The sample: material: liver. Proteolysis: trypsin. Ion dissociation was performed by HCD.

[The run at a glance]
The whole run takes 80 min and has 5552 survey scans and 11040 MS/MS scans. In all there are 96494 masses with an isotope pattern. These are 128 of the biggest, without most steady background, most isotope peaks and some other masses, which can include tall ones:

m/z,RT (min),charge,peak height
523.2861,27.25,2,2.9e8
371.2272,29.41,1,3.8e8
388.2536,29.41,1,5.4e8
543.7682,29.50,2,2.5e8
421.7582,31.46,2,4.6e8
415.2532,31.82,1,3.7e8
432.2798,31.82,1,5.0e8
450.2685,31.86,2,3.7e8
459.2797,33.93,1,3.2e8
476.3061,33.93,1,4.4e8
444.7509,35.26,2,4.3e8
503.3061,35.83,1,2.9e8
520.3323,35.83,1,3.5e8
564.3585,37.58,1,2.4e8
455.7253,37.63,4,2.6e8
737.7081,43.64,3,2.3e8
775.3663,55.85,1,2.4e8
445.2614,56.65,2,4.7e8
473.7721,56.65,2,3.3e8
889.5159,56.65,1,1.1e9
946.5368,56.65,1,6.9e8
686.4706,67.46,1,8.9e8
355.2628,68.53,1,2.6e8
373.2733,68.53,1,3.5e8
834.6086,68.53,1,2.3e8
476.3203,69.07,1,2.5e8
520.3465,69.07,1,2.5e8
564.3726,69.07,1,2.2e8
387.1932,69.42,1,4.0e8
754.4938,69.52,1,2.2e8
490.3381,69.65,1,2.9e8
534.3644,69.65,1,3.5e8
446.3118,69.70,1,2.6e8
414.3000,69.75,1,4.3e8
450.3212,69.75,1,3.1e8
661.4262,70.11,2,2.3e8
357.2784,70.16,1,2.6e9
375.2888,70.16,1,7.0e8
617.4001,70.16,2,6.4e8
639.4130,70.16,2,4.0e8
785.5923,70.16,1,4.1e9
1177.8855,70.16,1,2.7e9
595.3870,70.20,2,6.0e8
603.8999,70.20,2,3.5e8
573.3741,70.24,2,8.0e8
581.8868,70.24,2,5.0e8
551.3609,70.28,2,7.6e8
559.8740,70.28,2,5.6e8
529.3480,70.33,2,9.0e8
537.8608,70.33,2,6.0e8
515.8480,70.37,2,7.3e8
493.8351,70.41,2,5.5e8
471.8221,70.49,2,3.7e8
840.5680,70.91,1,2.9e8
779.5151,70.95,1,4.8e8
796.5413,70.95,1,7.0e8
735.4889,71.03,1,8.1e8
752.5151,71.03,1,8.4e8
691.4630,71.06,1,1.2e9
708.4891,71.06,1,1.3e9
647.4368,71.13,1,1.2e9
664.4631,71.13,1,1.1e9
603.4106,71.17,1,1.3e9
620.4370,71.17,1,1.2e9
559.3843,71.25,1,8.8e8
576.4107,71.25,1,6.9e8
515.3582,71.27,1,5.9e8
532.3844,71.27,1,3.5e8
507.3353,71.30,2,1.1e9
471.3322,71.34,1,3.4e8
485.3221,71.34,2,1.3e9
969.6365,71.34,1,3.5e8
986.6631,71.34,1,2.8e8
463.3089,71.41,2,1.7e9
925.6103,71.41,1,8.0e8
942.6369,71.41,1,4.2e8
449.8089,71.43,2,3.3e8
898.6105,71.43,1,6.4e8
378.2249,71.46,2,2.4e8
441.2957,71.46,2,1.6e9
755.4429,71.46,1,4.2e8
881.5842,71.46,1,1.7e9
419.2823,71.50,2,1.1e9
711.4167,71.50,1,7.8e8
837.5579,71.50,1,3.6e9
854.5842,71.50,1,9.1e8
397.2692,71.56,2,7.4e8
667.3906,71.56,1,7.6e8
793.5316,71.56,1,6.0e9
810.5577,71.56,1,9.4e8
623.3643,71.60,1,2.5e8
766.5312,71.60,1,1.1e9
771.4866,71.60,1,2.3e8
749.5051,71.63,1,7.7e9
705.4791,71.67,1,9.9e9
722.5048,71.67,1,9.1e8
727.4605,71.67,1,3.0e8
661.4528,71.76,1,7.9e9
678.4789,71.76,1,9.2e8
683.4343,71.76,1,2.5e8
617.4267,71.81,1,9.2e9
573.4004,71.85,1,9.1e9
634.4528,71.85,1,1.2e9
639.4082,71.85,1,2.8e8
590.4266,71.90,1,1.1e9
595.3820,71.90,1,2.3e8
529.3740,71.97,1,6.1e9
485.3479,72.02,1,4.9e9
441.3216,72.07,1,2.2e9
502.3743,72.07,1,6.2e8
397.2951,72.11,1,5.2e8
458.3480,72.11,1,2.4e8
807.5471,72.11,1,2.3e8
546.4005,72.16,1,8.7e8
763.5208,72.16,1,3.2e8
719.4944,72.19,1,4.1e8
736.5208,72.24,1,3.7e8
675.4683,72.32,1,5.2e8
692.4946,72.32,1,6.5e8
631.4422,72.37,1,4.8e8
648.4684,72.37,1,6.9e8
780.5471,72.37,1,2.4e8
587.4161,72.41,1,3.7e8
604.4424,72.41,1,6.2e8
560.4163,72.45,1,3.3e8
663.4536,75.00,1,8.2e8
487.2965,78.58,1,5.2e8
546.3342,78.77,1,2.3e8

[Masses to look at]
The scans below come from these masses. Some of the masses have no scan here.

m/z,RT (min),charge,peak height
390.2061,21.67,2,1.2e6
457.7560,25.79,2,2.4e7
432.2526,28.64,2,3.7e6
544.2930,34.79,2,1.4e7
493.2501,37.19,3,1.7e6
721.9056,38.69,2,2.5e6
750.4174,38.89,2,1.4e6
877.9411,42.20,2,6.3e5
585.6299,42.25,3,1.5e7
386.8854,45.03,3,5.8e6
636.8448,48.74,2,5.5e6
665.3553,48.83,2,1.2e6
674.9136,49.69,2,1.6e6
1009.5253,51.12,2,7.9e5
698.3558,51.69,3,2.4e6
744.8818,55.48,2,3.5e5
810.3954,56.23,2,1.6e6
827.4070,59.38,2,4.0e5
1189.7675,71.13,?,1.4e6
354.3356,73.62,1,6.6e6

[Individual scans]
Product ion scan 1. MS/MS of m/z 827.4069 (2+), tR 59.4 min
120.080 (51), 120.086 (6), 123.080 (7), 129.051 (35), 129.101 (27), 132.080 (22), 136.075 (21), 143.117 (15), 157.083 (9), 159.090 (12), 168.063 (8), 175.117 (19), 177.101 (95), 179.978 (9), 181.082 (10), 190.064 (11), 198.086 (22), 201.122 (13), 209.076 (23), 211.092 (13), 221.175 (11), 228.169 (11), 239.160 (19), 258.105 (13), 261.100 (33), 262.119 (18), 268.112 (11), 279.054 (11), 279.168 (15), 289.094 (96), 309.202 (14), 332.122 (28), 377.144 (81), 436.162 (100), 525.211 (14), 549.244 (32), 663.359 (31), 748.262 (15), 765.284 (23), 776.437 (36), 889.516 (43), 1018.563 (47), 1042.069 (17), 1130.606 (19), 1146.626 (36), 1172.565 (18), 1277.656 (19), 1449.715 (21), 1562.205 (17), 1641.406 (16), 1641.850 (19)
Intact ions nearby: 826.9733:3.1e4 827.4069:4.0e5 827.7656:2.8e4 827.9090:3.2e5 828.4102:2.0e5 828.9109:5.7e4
Plausible peptides:
- [Carbamidomethyl]-FGDMQEIIQNFVR (confidence 80%)
- none of these (confidence 20%)
Annotation:
120.080,imm(F)
175.117,y1
177.101,a1
258.105,internal-QE
262.119,b2
377.144,b3
663.359,y5
748.262,b6-NH3
765.284,b6
776.437,y6
889.516,y7
1018.563,y8
1146.626,y9
1277.656,y10
1449.715,y12

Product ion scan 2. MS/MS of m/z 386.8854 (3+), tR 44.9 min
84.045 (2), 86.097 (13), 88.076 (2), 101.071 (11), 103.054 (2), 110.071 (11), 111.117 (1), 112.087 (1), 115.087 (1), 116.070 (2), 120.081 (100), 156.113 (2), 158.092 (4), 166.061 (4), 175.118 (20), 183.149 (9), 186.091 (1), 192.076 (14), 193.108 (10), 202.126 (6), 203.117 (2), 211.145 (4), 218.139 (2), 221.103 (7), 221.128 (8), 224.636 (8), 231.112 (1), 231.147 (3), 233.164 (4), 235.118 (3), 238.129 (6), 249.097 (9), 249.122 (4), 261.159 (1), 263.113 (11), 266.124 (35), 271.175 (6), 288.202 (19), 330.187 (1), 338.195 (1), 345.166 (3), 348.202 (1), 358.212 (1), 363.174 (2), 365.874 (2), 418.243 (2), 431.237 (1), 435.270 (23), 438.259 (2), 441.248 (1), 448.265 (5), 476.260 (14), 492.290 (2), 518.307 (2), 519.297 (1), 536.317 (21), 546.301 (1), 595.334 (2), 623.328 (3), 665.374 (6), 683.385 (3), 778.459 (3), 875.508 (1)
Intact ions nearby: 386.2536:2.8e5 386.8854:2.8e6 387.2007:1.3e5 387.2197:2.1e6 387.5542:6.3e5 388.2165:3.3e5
Plausible peptides:
- [Carbamidomethyl]-AHPLFTFLR (confidence 60%)
- AH[Carbamidomethyl]PLFTFLR (confidence 15%)
- none of these (confidence 25%)
Annotation for the leading candidate:
86.097,imm(L/I)
101.071,a1
110.071,imm(H)
112.087,imm(R-NH3)
120.081,imm(F)
158.092,y1-NH3
175.118,y1
183.149,internal-PL-CO
211.145,internal-PL
218.139,y3++
221.128,internal-FT-CO
231.112,internal-FT-H2O
233.164,internal-LF-CO
235.118,internal-HP
238.129,a2
249.122,internal-FT
261.159,internal-LF
266.124,b2
271.175,y2-NH3
288.202,y2
345.166,b3-H2O
348.202,internal-HPL
358.212,internal-PLF
363.174,b3
418.243,y3-NH3
435.270,y3
438.259,y7-H2O++
448.265,a4
476.260,b4
518.307,y4-H2O
536.317,y4
595.334,a5
623.328,b5
665.374,y5-H2O
683.385,y5
778.459,y6-H2O
875.508,y7-H2O

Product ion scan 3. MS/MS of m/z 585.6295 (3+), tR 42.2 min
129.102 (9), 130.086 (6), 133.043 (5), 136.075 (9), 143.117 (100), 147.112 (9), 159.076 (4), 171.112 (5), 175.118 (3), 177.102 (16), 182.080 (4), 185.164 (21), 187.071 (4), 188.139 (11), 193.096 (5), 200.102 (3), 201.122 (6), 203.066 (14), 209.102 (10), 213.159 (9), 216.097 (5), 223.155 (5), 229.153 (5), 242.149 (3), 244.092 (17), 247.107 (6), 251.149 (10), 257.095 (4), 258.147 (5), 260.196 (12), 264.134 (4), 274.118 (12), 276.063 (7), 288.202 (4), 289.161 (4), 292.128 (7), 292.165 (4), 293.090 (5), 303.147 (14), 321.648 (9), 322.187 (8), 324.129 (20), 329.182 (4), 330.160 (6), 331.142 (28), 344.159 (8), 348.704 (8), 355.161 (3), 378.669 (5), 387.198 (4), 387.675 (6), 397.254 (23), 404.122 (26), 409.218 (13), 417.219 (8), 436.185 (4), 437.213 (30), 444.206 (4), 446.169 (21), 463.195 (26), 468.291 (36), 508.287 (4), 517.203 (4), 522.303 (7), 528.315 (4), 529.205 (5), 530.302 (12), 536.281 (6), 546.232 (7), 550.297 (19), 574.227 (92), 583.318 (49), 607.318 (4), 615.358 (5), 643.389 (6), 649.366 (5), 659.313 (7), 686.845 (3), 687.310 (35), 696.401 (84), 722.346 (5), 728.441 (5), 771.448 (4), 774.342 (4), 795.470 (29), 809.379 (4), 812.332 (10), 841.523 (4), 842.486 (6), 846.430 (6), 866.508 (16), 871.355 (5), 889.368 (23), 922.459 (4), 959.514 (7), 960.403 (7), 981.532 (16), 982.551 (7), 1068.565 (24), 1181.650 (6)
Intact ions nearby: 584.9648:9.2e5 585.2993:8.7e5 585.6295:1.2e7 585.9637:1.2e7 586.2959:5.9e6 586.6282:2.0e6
Plausible peptides:
- [Carbamidomethyl]-IC[Carbamidomethyl]DQISDAVLDAHLK (confidence 90%)
Annotation:
129.102,y1-H2O
130.086,y1-NH3
133.043,imm(C(cam))
143.117,a1
147.112,y1
159.076,internal-DA-CO
171.112,b1
185.164,internal-VL-CO
187.071,internal-DA
201.122,internal-IS
203.066,internal-SD
209.102,internal-AH
213.159,internal-VL
216.097,internal-DQ-CO
223.155,internal-HL-CO
242.149,internal-QI
244.092,internal-DQ
251.149,internal-HL
260.196,y2
276.063,internal-C[Carbamidomethyl]D
292.165,y5++
303.147,a2
322.187,internal-AHL
324.129,internal-DAH
329.182,internal-QIS
331.142,b2
348.704,y6++
397.254,y3
404.122,internal-C[Carbamidomethyl]DQ
437.213,internal-LDAH
444.206,internal-DQIS
446.169,b3
468.291,y4
517.203,internal-C[Carbamidomethyl]DQI
546.232,a4
574.227,b4
583.318,y5
659.313,a5
687.310,b5
696.401,y6
774.342,b6
795.470,y7
866.508,y8
871.355,b7-H2O
889.368,b7
960.403,b8
981.532,y9
1068.565,y10
1181.650,y11

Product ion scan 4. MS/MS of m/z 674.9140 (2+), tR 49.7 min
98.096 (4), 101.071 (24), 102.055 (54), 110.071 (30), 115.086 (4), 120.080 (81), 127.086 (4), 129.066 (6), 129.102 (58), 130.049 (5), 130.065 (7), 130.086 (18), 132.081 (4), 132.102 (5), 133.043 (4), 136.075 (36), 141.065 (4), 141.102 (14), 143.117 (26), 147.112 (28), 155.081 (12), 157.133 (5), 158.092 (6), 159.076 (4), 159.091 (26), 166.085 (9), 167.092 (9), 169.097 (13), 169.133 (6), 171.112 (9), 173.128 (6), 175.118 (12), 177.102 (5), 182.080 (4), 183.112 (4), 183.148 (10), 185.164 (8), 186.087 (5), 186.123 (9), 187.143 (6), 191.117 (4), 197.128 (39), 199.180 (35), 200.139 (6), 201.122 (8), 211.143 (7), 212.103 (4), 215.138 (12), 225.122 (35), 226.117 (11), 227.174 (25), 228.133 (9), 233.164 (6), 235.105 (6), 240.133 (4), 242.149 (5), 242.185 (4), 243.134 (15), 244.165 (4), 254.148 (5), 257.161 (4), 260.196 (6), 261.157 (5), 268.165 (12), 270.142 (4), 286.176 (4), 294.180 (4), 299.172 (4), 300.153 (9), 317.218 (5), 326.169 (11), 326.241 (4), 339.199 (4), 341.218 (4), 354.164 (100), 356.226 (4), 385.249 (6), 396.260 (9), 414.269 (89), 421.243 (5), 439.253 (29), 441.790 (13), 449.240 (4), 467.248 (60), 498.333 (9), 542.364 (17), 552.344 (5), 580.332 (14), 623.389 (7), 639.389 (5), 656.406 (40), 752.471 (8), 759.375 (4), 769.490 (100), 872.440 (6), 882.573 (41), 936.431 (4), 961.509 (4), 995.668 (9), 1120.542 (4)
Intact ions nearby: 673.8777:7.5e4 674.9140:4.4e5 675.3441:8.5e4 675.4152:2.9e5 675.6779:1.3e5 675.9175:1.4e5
Plausible peptides:
- [Gln->pyro-Glu]-QLELILNKPGLK (confidence 99%)
Annotation:
101.071,imm(Q)
102.055,imm(E)
127.086,internal-PG-CO
129.102,y1-H2O
130.086,y1-NH3
143.117,internal-GL-CO
147.112,y1
155.081,internal-PG
171.112,internal-GL
197.128,a2
199.180,internal-LI-CO
200.139,internal-LN-CO
215.138,internal-LE-CO
225.122,b2
227.174,internal-LI
228.133,internal-LN
242.185,y2-H2O
243.134,internal-LE
260.196,y2
268.165,internal-PGL
317.218,y3
326.169,a3
341.218,internal-ILN
354.164,b3
356.226,internal-LNK
385.249,y7++
396.260,y4-H2O
414.269,y4
439.253,a4
441.790,y8++
449.240,b4-H2O
467.248,b4
498.333,y9++
542.364,y5
580.332,b5
656.406,y6
769.490,y7
882.573,y8

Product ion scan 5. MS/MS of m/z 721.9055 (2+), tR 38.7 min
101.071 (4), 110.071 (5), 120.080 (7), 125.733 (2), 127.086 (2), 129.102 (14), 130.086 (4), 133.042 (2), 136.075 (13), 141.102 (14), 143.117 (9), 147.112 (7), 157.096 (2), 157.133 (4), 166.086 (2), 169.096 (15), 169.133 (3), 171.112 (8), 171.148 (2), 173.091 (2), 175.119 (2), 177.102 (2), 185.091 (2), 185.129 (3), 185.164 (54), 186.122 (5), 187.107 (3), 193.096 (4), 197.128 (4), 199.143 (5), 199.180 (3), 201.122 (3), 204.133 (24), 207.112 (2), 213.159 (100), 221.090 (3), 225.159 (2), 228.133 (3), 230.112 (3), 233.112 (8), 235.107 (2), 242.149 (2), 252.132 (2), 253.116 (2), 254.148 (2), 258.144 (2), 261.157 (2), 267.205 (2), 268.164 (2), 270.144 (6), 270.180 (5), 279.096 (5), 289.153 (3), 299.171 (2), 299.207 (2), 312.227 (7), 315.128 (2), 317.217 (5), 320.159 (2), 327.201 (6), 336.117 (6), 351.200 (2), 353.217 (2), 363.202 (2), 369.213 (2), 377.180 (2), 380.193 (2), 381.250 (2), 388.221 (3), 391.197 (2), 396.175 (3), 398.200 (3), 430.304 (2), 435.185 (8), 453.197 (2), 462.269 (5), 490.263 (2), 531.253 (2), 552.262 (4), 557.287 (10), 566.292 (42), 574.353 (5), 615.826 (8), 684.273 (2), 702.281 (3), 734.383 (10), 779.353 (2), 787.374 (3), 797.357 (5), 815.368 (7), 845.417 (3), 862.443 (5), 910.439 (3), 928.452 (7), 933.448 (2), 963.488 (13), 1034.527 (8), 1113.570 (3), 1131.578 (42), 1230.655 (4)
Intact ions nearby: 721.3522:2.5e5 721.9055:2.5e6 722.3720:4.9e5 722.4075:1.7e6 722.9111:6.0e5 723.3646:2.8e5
Plausible peptides:
- LVVPATQC[Carbamidomethyl]GSLIGK (confidence 99%)
Annotation:
101.071,imm(Q)
129.102,y1-H2O
130.086,y1-NH3
133.042,imm(C(cam))
141.102,internal-PA-CO
143.117,internal-IG-CO
147.112,y1
169.096,internal-PA
169.133,internal-VP-CO
171.112,internal-IG
171.148,internal-VV-CO
173.091,internal-AT
185.164,a2
186.122,y2-H2O
187.107,y2-NH3
197.128,internal-VP
199.143,internal-VV
201.122,internal-SL
204.133,y2
213.159,b2
230.112,internal-TQ
252.132,internal-PAT-H2O
258.144,internal-GSL
268.164,internal-VPA
270.144,internal-PAT
299.207,y3-H2O
312.227,b3
317.217,y3
369.213,internal-VPAT
398.200,internal-PATQ
430.304,y4
557.287,y11-H2O++
566.292,y11++
574.353,y6
615.826,y12++
734.383,y7
845.417,y8-NH3
862.443,y8
963.488,y9
1034.527,y10
1113.570,y11-H2O
1131.578,y11
1230.655,y12

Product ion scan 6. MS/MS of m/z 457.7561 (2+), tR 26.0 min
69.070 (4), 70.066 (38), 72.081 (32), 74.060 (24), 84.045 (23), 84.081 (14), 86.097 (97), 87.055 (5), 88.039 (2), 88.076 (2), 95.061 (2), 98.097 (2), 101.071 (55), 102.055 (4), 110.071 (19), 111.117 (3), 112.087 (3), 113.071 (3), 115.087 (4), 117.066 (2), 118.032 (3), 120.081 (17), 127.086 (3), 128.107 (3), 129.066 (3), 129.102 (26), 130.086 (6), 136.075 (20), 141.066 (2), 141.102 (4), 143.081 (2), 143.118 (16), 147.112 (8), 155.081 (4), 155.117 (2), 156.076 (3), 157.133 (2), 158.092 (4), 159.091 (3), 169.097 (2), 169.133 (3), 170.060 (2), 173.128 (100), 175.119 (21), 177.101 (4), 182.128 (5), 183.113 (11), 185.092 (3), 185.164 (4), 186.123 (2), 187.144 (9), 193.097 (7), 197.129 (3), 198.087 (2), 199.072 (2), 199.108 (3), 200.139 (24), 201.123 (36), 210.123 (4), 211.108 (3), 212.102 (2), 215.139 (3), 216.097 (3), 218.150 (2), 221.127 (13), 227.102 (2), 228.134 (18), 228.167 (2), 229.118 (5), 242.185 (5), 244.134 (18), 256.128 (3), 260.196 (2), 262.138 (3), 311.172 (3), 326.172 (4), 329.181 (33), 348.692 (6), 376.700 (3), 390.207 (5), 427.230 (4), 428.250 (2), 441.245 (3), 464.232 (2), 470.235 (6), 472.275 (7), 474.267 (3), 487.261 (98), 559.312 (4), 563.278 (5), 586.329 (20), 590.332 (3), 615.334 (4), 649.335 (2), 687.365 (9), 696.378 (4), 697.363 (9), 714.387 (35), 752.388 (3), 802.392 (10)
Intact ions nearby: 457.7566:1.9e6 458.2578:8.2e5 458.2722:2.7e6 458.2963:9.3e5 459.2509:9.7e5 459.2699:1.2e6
Plausible peptides:
- TVQVPGTGR (confidence 99%)
Annotation:
70.066,imm(P)
72.081,imm(V)
74.060,a1
84.045,imm(Q-NH3)
101.071,imm(Q)
112.087,imm(R-NH3)
127.086,internal-PG-CO
155.081,internal-PG
158.092,y1-NH3
169.133,internal-VP-CO
173.128,a2
175.119,y1
183.113,b2-H2O
197.129,internal-VP
198.087,internal-GTG-H2O
200.139,internal-VQ-CO
201.123,b2
216.097,internal-GTG
228.134,internal-VQ
244.134,y5++
256.128,internal-PGT
311.172,b3-H2O
329.181,b3
348.692,y7-H2O++
390.207,y4
428.250,b4
470.235,y5-NH3
487.261,y5
586.329,y6
696.378,y7-H2O
697.363,y7-NH3
714.387,y7

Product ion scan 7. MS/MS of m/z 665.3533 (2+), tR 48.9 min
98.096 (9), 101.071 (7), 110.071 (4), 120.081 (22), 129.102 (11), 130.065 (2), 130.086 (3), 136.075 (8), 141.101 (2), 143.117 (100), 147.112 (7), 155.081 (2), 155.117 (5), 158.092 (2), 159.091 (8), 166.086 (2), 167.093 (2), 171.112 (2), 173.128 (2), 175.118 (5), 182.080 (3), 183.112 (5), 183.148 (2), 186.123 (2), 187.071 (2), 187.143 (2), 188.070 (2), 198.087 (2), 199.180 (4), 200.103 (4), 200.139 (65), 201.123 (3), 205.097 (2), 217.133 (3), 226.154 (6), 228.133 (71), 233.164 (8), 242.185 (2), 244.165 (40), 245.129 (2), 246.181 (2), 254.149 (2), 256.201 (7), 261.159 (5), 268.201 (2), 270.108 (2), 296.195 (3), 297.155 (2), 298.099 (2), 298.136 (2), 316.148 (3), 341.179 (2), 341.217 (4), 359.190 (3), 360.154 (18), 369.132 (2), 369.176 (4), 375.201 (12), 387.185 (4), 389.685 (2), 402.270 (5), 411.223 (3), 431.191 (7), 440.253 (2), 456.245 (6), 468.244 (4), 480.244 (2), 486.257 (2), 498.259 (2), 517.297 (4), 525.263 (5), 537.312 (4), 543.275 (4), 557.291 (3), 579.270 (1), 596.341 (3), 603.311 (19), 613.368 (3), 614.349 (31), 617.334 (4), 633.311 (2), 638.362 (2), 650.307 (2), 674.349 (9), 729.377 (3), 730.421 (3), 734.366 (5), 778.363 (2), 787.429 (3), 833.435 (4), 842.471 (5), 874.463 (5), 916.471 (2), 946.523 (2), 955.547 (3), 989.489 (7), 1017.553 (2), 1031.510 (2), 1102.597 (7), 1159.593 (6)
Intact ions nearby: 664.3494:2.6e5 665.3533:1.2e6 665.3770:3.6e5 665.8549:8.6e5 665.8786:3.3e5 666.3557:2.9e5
Plausible peptides:
- [Carbamidomethyl]-LGLDSLAPFDPK (confidence 90%)
Annotation:
120.081,imm(F)
129.102,y1-H2O
130.086,y1-NH3
143.117,a1
147.112,y1
171.112,b1
173.128,internal-SL-CO
183.112,internal-SL-H2O
200.139,a2
201.123,internal-SL
217.133,internal-PF-CO
226.154,y2-H2O
228.133,b2
244.165,y2
245.129,internal-PF
298.136,internal-LDS-H2O
316.148,internal-LDS
341.179,y3-H2O
341.217,b3
359.190,y3
360.154,internal-PFD
387.185,internal-DSLA
431.191,internal-APFD
456.245,b4
525.263,b5-H2O
543.275,b5
603.311,y5
674.349,y6
787.429,y7
874.463,y8
989.489,y9
1159.593,y11

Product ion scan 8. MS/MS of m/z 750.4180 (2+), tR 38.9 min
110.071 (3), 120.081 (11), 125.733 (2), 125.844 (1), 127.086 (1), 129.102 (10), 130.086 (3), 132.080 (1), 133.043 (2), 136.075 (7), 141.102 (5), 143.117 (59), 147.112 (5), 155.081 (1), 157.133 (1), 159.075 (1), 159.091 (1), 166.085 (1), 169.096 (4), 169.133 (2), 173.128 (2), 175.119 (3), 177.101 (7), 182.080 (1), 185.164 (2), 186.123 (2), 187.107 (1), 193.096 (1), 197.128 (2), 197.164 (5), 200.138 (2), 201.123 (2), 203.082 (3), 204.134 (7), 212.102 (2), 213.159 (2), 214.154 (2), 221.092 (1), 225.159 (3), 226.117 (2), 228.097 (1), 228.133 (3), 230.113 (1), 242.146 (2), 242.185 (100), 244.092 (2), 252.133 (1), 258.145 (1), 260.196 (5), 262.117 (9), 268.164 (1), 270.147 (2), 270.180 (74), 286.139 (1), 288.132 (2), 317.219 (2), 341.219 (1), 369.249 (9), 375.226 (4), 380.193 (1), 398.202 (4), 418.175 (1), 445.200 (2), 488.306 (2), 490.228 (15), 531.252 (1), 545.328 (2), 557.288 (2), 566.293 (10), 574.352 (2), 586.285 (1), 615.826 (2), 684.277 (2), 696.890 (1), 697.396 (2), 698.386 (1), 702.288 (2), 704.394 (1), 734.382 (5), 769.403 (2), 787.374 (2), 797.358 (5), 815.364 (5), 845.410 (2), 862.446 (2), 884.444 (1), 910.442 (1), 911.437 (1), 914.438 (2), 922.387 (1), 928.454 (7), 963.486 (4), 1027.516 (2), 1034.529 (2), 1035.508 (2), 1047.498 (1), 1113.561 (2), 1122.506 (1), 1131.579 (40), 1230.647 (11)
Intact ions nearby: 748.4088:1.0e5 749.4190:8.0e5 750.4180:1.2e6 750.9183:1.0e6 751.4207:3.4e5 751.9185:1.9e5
Against scan 5, the neutral mass is about 57.03 Da heavier. Recurring here: that scan's y7, y8, y9, y10, y11, y11++, y12 and y12++. Moved by the same mass: scan 5's b2 to 270.180, b3 to 369.249.
Plausible peptides:
- [Carbamidomethyl]-LVVPATQC[Carbamidomethyl]GSLIGK (confidence 70%)
- none of these (confidence 30%)
Annotation:
129.102,y1-H2O
130.086,y1-NH3
133.043,imm(C(cam))
141.102,internal-PA-CO
143.117,a1
147.112,y1
169.096,internal-PA
169.133,internal-VP-CO
173.128,internal-SL-CO
186.123,y2-H2O
187.107,y2-NH3
197.128,internal-VP
201.123,internal-SL
204.134,y2
212.102,internal-TQ-H2O
230.113,internal-TQ
242.185,a2
258.145,internal-GSL
268.164,internal-VPA
270.180,b2
317.219,y3
369.249,b3
398.202,internal-PATQ
418.175,internal-C[Carbamidomethyl]GSL
557.288,y11-H2O++
566.293,y11++
574.352,y6
615.826,y12++
734.382,y7
845.410,y8-NH3
862.446,y8
963.486,y9
1034.529,y10
1113.561,y11-H2O
1131.579,y11
1230.647,y12

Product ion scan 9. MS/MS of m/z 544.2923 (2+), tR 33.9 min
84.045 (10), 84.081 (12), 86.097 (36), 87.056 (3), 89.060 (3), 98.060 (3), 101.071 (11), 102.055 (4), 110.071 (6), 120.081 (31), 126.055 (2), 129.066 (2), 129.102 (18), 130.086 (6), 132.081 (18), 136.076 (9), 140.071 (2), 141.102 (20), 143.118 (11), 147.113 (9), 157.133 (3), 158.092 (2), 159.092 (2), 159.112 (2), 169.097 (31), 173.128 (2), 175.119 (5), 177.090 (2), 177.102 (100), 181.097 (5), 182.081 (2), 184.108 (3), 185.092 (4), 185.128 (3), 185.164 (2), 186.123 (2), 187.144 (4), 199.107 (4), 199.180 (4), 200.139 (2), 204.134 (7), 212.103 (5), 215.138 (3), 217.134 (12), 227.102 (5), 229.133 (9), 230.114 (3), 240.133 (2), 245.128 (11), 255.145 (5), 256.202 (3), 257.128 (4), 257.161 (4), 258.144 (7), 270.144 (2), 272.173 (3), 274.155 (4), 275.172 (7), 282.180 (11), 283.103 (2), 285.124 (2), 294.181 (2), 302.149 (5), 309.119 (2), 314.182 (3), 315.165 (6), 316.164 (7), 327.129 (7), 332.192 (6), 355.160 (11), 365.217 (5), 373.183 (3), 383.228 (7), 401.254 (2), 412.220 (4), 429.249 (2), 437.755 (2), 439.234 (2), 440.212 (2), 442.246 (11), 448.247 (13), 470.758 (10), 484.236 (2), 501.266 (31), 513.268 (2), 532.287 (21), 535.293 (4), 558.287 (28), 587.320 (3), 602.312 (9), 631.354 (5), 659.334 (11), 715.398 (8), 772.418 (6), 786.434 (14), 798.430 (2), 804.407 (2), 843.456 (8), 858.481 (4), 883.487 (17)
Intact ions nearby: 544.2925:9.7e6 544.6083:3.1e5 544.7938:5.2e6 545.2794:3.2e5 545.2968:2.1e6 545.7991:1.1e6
Plausible peptides:
- [Carbamidomethyl]-FPALTPEQK (confidence 75%)
- none of these (confidence 25%)
Annotation:
84.045,imm(E-H2O)
84.081,imm(K-NH3)
86.097,imm(L/I)
101.071,imm(Q)
102.055,imm(E)
120.081,imm(F)
129.102,y1-H2O
130.086,y1-NH3
147.113,y1
177.102,a1
257.161,y2-H2O
258.144,y2-NH3
274.155,a2
275.172,y2
282.180,internal-PAL
302.149,b2
355.160,internal-PEQ
373.183,b3
383.228,internal-PALT
442.246,y8++
484.236,y4-NH3
501.266,y4
587.320,b5
602.312,y5
715.398,y6
786.434,y7
883.487,y8

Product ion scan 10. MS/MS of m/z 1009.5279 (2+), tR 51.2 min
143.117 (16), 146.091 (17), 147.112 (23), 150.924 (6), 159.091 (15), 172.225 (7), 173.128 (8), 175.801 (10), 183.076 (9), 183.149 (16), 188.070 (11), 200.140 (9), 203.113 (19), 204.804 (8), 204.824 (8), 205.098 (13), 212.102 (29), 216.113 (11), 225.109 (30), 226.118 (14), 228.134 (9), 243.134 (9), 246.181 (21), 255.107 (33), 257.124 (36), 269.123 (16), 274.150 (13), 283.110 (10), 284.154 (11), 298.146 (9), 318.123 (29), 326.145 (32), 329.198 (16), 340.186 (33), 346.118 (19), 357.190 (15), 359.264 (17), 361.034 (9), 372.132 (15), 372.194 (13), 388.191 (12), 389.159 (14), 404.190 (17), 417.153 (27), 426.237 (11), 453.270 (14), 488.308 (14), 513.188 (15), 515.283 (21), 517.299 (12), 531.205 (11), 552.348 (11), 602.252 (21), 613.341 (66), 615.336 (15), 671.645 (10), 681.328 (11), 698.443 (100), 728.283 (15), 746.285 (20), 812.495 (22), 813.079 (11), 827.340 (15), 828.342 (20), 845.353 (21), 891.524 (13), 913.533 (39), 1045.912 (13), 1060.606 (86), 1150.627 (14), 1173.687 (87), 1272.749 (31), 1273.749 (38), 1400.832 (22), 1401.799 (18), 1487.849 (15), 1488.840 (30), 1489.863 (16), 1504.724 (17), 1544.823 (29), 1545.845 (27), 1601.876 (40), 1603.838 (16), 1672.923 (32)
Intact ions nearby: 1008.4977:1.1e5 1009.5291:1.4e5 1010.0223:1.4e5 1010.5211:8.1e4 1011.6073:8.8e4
Plausible peptides:
- AGGC[Carbamidomethyl]AGGSQVIFTNPLEIVK (confidence 90%)
Annotation:
147.112,y1
200.140,internal-QV-CO
212.102,internal-NP
228.134,internal-QV
243.134,internal-LE
246.181,y2
318.123,a4
340.186,internal-PLE
346.118,b4
359.264,y3
389.159,a5
417.153,b5
426.237,internal-TNPL
453.270,internal-PLEI
488.308,y4
513.188,b7-H2O
531.205,b7
698.443,y6
728.283,b9-H2O
746.285,b9
812.495,y7
827.340,b10-H2O
828.342,b10-NH3
845.353,b10
913.533,y8
1060.606,y9
1173.687,y10
1272.749,y11
1273.749,y11 M+1
1400.832,y12
1487.849,y13
1601.876,y15
1672.923,y16

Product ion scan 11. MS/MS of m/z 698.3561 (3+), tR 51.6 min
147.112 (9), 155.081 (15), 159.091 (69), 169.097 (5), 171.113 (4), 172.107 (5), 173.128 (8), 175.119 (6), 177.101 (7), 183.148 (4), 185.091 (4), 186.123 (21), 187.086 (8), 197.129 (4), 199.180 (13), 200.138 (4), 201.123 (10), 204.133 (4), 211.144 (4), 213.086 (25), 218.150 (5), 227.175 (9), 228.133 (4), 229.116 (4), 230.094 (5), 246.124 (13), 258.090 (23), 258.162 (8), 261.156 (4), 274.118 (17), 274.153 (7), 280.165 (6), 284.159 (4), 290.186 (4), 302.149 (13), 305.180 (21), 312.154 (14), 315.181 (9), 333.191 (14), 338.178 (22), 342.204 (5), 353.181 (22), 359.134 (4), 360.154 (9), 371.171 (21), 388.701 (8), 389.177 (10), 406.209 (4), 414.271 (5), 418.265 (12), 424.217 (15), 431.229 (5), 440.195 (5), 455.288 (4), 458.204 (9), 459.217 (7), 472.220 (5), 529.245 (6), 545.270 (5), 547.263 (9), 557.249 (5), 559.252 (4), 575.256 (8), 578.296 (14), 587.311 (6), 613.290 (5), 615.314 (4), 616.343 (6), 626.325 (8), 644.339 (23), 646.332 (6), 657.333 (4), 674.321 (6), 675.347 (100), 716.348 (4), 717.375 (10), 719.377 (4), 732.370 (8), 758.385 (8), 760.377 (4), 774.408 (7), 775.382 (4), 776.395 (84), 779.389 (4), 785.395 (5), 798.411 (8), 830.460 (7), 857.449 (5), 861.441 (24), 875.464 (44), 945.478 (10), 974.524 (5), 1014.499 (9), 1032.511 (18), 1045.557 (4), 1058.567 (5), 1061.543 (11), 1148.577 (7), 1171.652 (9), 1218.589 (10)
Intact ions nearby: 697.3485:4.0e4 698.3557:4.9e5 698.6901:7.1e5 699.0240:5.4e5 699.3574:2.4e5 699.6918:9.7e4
Plausible peptides:
- GKFPDVPGFSWVTPC[Carbamidomethyl]ISAK (confidence 99%)
Annotation:
147.112,y1
155.081,internal-PG
159.091,imm(W)
169.097,b2-NH3
185.091,internal-PD-CO
186.123,b2
197.129,internal-VP
200.138,y2-H2O
201.123,y2-NH3
213.086,internal-PD
218.150,y2
230.094,internal-PC[Carbamidomethyl]-CO
246.124,internal-SW-CO
258.090,internal-PC[Carbamidomethyl]
274.118,internal-SW
302.149,internal-PGF
305.180,y3
312.154,internal-PDV
315.181,b3-H2O
333.191,b3
338.178,y6++
360.154,internal-FPD
371.171,internal-PC[Carbamidomethyl]I
388.701,y7++
418.265,y4
458.204,internal-VTPC[Carbamidomethyl]
472.220,internal-TPC[Carbamidomethyl]I
529.245,internal-PC[Carbamidomethyl]ISA
545.270,b5
575.256,internal-PGFSW
578.296,y5
616.343,a6
626.325,b6-H2O
644.339,b6
657.333,y6-H2O
675.347,y6
758.385,b14++
776.395,y7
798.411,b8
857.449,y8-H2O
875.464,y8
945.478,b9
1014.499,b10-H2O
1032.511,b10
1061.543,y9
1148.577,y10
1218.589,b11

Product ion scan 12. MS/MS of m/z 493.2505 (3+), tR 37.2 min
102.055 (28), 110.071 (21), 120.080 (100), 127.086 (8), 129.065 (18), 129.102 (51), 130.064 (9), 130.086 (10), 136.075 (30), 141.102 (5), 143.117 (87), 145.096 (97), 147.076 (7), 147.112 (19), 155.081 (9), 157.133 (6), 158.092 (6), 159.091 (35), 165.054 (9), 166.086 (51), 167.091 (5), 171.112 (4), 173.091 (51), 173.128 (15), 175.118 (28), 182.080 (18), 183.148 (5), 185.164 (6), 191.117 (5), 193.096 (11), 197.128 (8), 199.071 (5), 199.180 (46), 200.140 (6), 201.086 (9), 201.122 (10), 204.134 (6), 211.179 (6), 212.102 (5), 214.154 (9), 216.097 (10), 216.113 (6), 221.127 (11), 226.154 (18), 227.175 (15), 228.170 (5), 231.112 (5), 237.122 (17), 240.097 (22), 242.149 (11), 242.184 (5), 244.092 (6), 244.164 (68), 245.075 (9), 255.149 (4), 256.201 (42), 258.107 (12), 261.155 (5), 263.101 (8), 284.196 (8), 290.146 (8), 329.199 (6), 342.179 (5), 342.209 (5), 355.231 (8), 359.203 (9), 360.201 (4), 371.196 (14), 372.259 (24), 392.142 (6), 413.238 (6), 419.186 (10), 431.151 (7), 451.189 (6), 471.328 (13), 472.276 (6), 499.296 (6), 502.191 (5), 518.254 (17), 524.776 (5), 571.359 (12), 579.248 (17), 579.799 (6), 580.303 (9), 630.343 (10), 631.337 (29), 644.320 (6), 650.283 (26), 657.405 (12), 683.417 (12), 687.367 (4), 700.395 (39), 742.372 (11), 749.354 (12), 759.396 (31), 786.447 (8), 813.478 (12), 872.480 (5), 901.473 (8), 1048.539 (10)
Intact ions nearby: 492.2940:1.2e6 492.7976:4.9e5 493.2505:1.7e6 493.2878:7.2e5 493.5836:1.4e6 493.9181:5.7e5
Plausible peptides:
- TAEQFDEWVKPK (confidence 99%)
Annotation:
102.055,imm(E)
120.080,imm(F)
129.102,y1-H2O
130.086,y1-NH3
145.096,a2
147.112,y1
155.081,b2-H2O
159.091,imm(W)
173.091,b2
226.154,y2-H2O
244.164,y2
355.231,y3-NH3
372.259,y3
392.142,internal-FDE
431.151,internal-DEW
471.328,y4
524.776,y8++
579.799,y9-H2O++
580.303,y9-H2O++ M+1
644.320,y10-H2O++
657.405,y5
786.447,y6
901.473,y7
1048.539,y8

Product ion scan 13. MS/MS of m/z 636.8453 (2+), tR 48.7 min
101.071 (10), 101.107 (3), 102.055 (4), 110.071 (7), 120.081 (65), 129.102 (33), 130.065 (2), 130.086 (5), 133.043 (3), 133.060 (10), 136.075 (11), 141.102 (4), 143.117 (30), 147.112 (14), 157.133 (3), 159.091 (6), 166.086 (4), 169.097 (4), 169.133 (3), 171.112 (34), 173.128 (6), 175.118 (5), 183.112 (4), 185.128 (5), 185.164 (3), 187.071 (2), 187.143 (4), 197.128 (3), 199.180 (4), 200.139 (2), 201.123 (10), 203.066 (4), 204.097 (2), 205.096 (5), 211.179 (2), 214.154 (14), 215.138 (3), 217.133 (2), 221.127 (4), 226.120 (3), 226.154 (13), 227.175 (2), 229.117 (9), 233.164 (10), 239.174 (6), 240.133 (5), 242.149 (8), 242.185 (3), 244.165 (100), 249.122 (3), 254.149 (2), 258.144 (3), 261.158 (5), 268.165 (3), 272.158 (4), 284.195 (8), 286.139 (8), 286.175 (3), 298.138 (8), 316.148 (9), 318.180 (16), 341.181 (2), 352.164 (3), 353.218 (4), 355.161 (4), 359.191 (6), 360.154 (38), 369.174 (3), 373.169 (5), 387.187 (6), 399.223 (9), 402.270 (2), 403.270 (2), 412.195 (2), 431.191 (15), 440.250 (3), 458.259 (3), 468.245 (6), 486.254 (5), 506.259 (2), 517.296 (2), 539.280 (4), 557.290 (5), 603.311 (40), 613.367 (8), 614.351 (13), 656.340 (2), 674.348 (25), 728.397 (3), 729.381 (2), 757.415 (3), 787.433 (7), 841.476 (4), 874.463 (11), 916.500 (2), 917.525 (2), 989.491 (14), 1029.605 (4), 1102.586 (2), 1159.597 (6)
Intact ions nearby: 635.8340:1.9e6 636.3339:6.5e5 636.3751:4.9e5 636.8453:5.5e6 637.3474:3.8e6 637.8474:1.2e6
Relative to scan 7, this peptide measures about 57.02 Da lighter. The peaks in common include that scan's y2, y3, y5, y6, y7, y8, y9 and y11. Moved by the same mass: scan 7's b2 to 171.112, b3 to 284.195, b4 to 399.223, b5 to 486.254.
Plausible peptides:
- LGLDSLAPFDPK (confidence 99%)
Annotation:
101.107,imm(K)
120.081,imm(F)
129.102,y1-H2O
130.086,y1-NH3
141.102,internal-AP-CO
143.117,a2
147.112,y1
157.133,internal-LA-CO
169.097,internal-AP
171.112,b2
173.128,internal-SL-CO
183.112,internal-SL-H2O
185.128,internal-LA
201.123,internal-SL
203.066,internal-DS
226.154,y2-H2O
229.117,internal-LD
244.165,y2
254.149,internal-SLA-H2O
272.158,internal-SLA
284.195,b3
286.139,internal-GLD
298.138,internal-LDS-H2O
316.148,internal-LDS
341.181,y3-H2O
359.191,y3
360.154,internal-PFD
373.169,internal-GLDS
387.187,internal-DSLA
399.223,b4
431.191,internal-APFD
458.259,a5
468.245,b5-H2O
486.254,b5
506.259,y4
603.311,y5
656.340,y6-H2O
674.348,y6
787.433,y7
874.463,y8
989.491,y9
1159.597,y11

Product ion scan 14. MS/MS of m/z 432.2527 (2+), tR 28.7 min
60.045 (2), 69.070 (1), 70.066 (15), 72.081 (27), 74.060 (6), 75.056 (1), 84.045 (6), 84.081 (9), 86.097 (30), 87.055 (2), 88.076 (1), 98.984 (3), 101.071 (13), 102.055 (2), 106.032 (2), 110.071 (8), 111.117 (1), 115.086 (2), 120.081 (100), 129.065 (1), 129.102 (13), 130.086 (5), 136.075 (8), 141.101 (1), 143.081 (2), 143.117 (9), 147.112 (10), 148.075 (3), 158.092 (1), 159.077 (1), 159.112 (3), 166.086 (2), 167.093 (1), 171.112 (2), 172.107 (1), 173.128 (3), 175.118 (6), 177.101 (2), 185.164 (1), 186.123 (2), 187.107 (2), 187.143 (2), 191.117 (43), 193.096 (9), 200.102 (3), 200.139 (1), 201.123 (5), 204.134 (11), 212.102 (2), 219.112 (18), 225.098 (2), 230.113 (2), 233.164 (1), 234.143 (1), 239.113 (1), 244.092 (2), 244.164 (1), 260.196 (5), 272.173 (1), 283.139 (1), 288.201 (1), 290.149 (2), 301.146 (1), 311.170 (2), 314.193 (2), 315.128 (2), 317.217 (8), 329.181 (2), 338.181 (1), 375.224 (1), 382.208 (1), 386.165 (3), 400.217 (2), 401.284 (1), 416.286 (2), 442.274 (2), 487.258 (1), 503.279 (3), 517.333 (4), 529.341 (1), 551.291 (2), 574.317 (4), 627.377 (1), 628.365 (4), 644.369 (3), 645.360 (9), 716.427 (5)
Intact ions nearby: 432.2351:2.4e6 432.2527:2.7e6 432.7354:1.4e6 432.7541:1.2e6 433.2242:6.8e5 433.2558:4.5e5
Plausible peptides:
- FAQTVIGK (confidence 99%)
Annotation:
72.081,imm(V)
74.060,imm(T)
84.045,imm(Q-NH3)
84.081,imm(K-NH3)
86.097,imm(L/I)
101.071,imm(Q)
120.081,imm(F)
129.102,y1-H2O
130.086,y1-NH3
143.117,internal-IG-CO
147.112,y1
171.112,internal-IG
172.107,internal-AQ-CO
173.128,internal-TV-CO
186.123,y2-H2O
187.107,y2-NH3
191.117,a2
200.102,internal-AQ
201.123,internal-TV
204.134,y2
212.102,internal-QT-H2O
219.112,b2
230.113,internal-QT
311.170,internal-QTV-H2O
314.193,y6-H2O++
317.217,y3
329.181,internal-QTV
400.217,internal-AQTV
416.286,y4
517.333,y5
627.377,y6-H2O
628.365,y6-NH3
716.427,y7

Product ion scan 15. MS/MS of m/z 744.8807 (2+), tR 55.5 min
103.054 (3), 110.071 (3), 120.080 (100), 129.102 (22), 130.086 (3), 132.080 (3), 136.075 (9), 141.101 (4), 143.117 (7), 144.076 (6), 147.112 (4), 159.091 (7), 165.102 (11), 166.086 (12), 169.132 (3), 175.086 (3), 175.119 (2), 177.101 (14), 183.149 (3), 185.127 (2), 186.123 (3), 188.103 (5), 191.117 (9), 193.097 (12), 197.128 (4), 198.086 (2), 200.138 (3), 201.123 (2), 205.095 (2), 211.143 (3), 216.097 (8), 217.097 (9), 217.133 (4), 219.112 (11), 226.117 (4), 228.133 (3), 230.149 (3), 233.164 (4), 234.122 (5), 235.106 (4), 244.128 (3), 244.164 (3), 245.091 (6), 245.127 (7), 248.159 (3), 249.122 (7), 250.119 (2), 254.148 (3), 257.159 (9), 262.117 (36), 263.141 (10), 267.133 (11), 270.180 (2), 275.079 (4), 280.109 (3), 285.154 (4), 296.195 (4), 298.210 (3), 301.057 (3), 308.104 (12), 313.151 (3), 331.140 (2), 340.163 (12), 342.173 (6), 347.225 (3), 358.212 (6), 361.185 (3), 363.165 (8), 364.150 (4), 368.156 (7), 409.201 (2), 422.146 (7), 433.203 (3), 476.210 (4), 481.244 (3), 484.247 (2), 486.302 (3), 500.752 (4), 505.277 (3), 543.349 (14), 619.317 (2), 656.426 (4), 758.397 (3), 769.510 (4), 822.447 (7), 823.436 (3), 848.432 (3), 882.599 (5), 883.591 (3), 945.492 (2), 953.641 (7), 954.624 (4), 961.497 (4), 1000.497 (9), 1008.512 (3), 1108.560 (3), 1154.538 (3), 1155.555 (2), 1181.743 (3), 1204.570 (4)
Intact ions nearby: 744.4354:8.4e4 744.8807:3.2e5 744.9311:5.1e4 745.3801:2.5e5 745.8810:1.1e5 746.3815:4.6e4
Plausible peptides:
- FNVDKPFIFNTF (confidence 99%)
Annotation:
120.080,imm(F)
166.086,y1
234.122,a2
245.091,b2-NH3
249.122,y2-H2O
262.117,b2
267.133,y2
342.173,b6-H2O++
358.212,internal-PFI
361.185,b3
363.165,y3-H2O
364.150,y3-NH3
476.210,b4
486.302,internal-KPFI
505.277,internal-PFIF
619.317,internal-PFIFN
848.432,b7
961.497,b8

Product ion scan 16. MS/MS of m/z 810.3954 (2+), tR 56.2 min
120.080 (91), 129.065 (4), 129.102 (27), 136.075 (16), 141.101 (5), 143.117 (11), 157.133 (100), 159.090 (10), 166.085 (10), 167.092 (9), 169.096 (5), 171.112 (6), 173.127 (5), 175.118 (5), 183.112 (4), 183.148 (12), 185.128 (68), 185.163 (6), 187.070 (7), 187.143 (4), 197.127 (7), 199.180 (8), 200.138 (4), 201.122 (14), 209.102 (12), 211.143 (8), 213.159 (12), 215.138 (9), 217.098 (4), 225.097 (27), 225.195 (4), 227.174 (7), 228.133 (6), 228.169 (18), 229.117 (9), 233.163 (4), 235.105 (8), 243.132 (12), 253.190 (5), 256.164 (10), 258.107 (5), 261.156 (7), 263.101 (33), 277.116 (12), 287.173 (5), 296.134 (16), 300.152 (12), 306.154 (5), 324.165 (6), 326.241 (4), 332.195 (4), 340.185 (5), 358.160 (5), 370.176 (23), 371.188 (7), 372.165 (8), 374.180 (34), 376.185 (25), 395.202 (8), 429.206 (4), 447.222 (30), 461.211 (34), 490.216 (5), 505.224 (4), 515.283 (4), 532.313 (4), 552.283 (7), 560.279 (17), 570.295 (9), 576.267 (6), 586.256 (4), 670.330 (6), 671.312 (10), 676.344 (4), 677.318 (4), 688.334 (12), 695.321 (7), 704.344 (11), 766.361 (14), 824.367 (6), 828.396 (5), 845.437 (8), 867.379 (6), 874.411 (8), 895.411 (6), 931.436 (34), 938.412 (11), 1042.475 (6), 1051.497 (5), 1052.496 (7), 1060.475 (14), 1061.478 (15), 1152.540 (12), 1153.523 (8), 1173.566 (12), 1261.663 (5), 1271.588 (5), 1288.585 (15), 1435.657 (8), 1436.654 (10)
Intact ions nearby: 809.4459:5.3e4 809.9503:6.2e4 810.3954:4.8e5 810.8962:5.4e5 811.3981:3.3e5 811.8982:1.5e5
Plausible peptides:
- AIFDLEGWQVSHAF (confidence 99%)
Annotation:
120.080,imm(F)
157.133,a2
159.090,imm(W)
166.085,y1
185.128,b2
187.070,internal-EG
200.138,internal-QV-CO
201.122,internal-DL-CO
209.102,internal-HA
215.138,internal-LE-CO
225.097,internal-SH
228.133,internal-QV
229.117,internal-DL
233.163,internal-IF-CO
235.105,internal-FD-CO
243.132,internal-LE
261.156,internal-IF
263.101,internal-FD
296.134,internal-SHA
300.152,internal-LEG
306.154,internal-VSH-H2O
324.165,internal-VSH
332.195,b3
358.160,internal-DLE
372.165,internal-GWQ
374.180,y3
376.185,internal-IFD
395.202,internal-VSHA
429.206,b4-H2O
447.222,b4
461.211,y4
505.224,internal-FDLE
560.279,y5
670.330,y6-H2O
671.312,y6-NH3
688.334,y6
766.361,y13-NH3++
874.411,y7
931.436,y8
1042.475,y9-H2O
1060.475,y9
1061.478,y9 M+1
1173.566,y10
1288.585,y11
1435.657,y12
1436.654,y12 M+1

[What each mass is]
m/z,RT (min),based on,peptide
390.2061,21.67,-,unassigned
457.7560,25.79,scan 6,TVQVPGTGR
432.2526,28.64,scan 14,FAQTVIGK
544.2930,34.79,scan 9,[Carbamidomethyl]-FPALTPEQK (uncertain)
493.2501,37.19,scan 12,TAEQFDEWVKPK
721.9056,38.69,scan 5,LVVPATQC[Carbamidomethyl]GSLIGK
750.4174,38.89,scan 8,[Carbamidomethyl]-LVVPATQC[Carbamidomethyl]GSLIGK (uncertain)
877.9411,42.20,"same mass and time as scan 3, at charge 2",[Carbamidomethyl]-IC[Carbamidomethyl]DQISDAVLDAHLK
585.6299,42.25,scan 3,[Carbamidomethyl]-IC[Carbamidomethyl]DQISDAVLDAHLK
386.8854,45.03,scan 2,[Carbamidomethyl]-AHPLFTFLR (uncertain)
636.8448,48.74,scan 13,LGLDSLAPFDPK
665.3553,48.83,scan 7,[Carbamidomethyl]-LGLDSLAPFDPK
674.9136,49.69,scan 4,[Gln->pyro-Glu]-QLELILNKPGLK
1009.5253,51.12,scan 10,AGGC[Carbamidomethyl]AGGSQVIFTNPLEIVK
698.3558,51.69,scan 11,GKFPDVPGFSWVTPC[Carbamidomethyl]ISAK
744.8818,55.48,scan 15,FNVDKPFIFNTF
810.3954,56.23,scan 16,AIFDLEGWQVSHAF
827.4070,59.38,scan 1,[Carbamidomethyl]-FGDMQEIIQNFVR (uncertain)
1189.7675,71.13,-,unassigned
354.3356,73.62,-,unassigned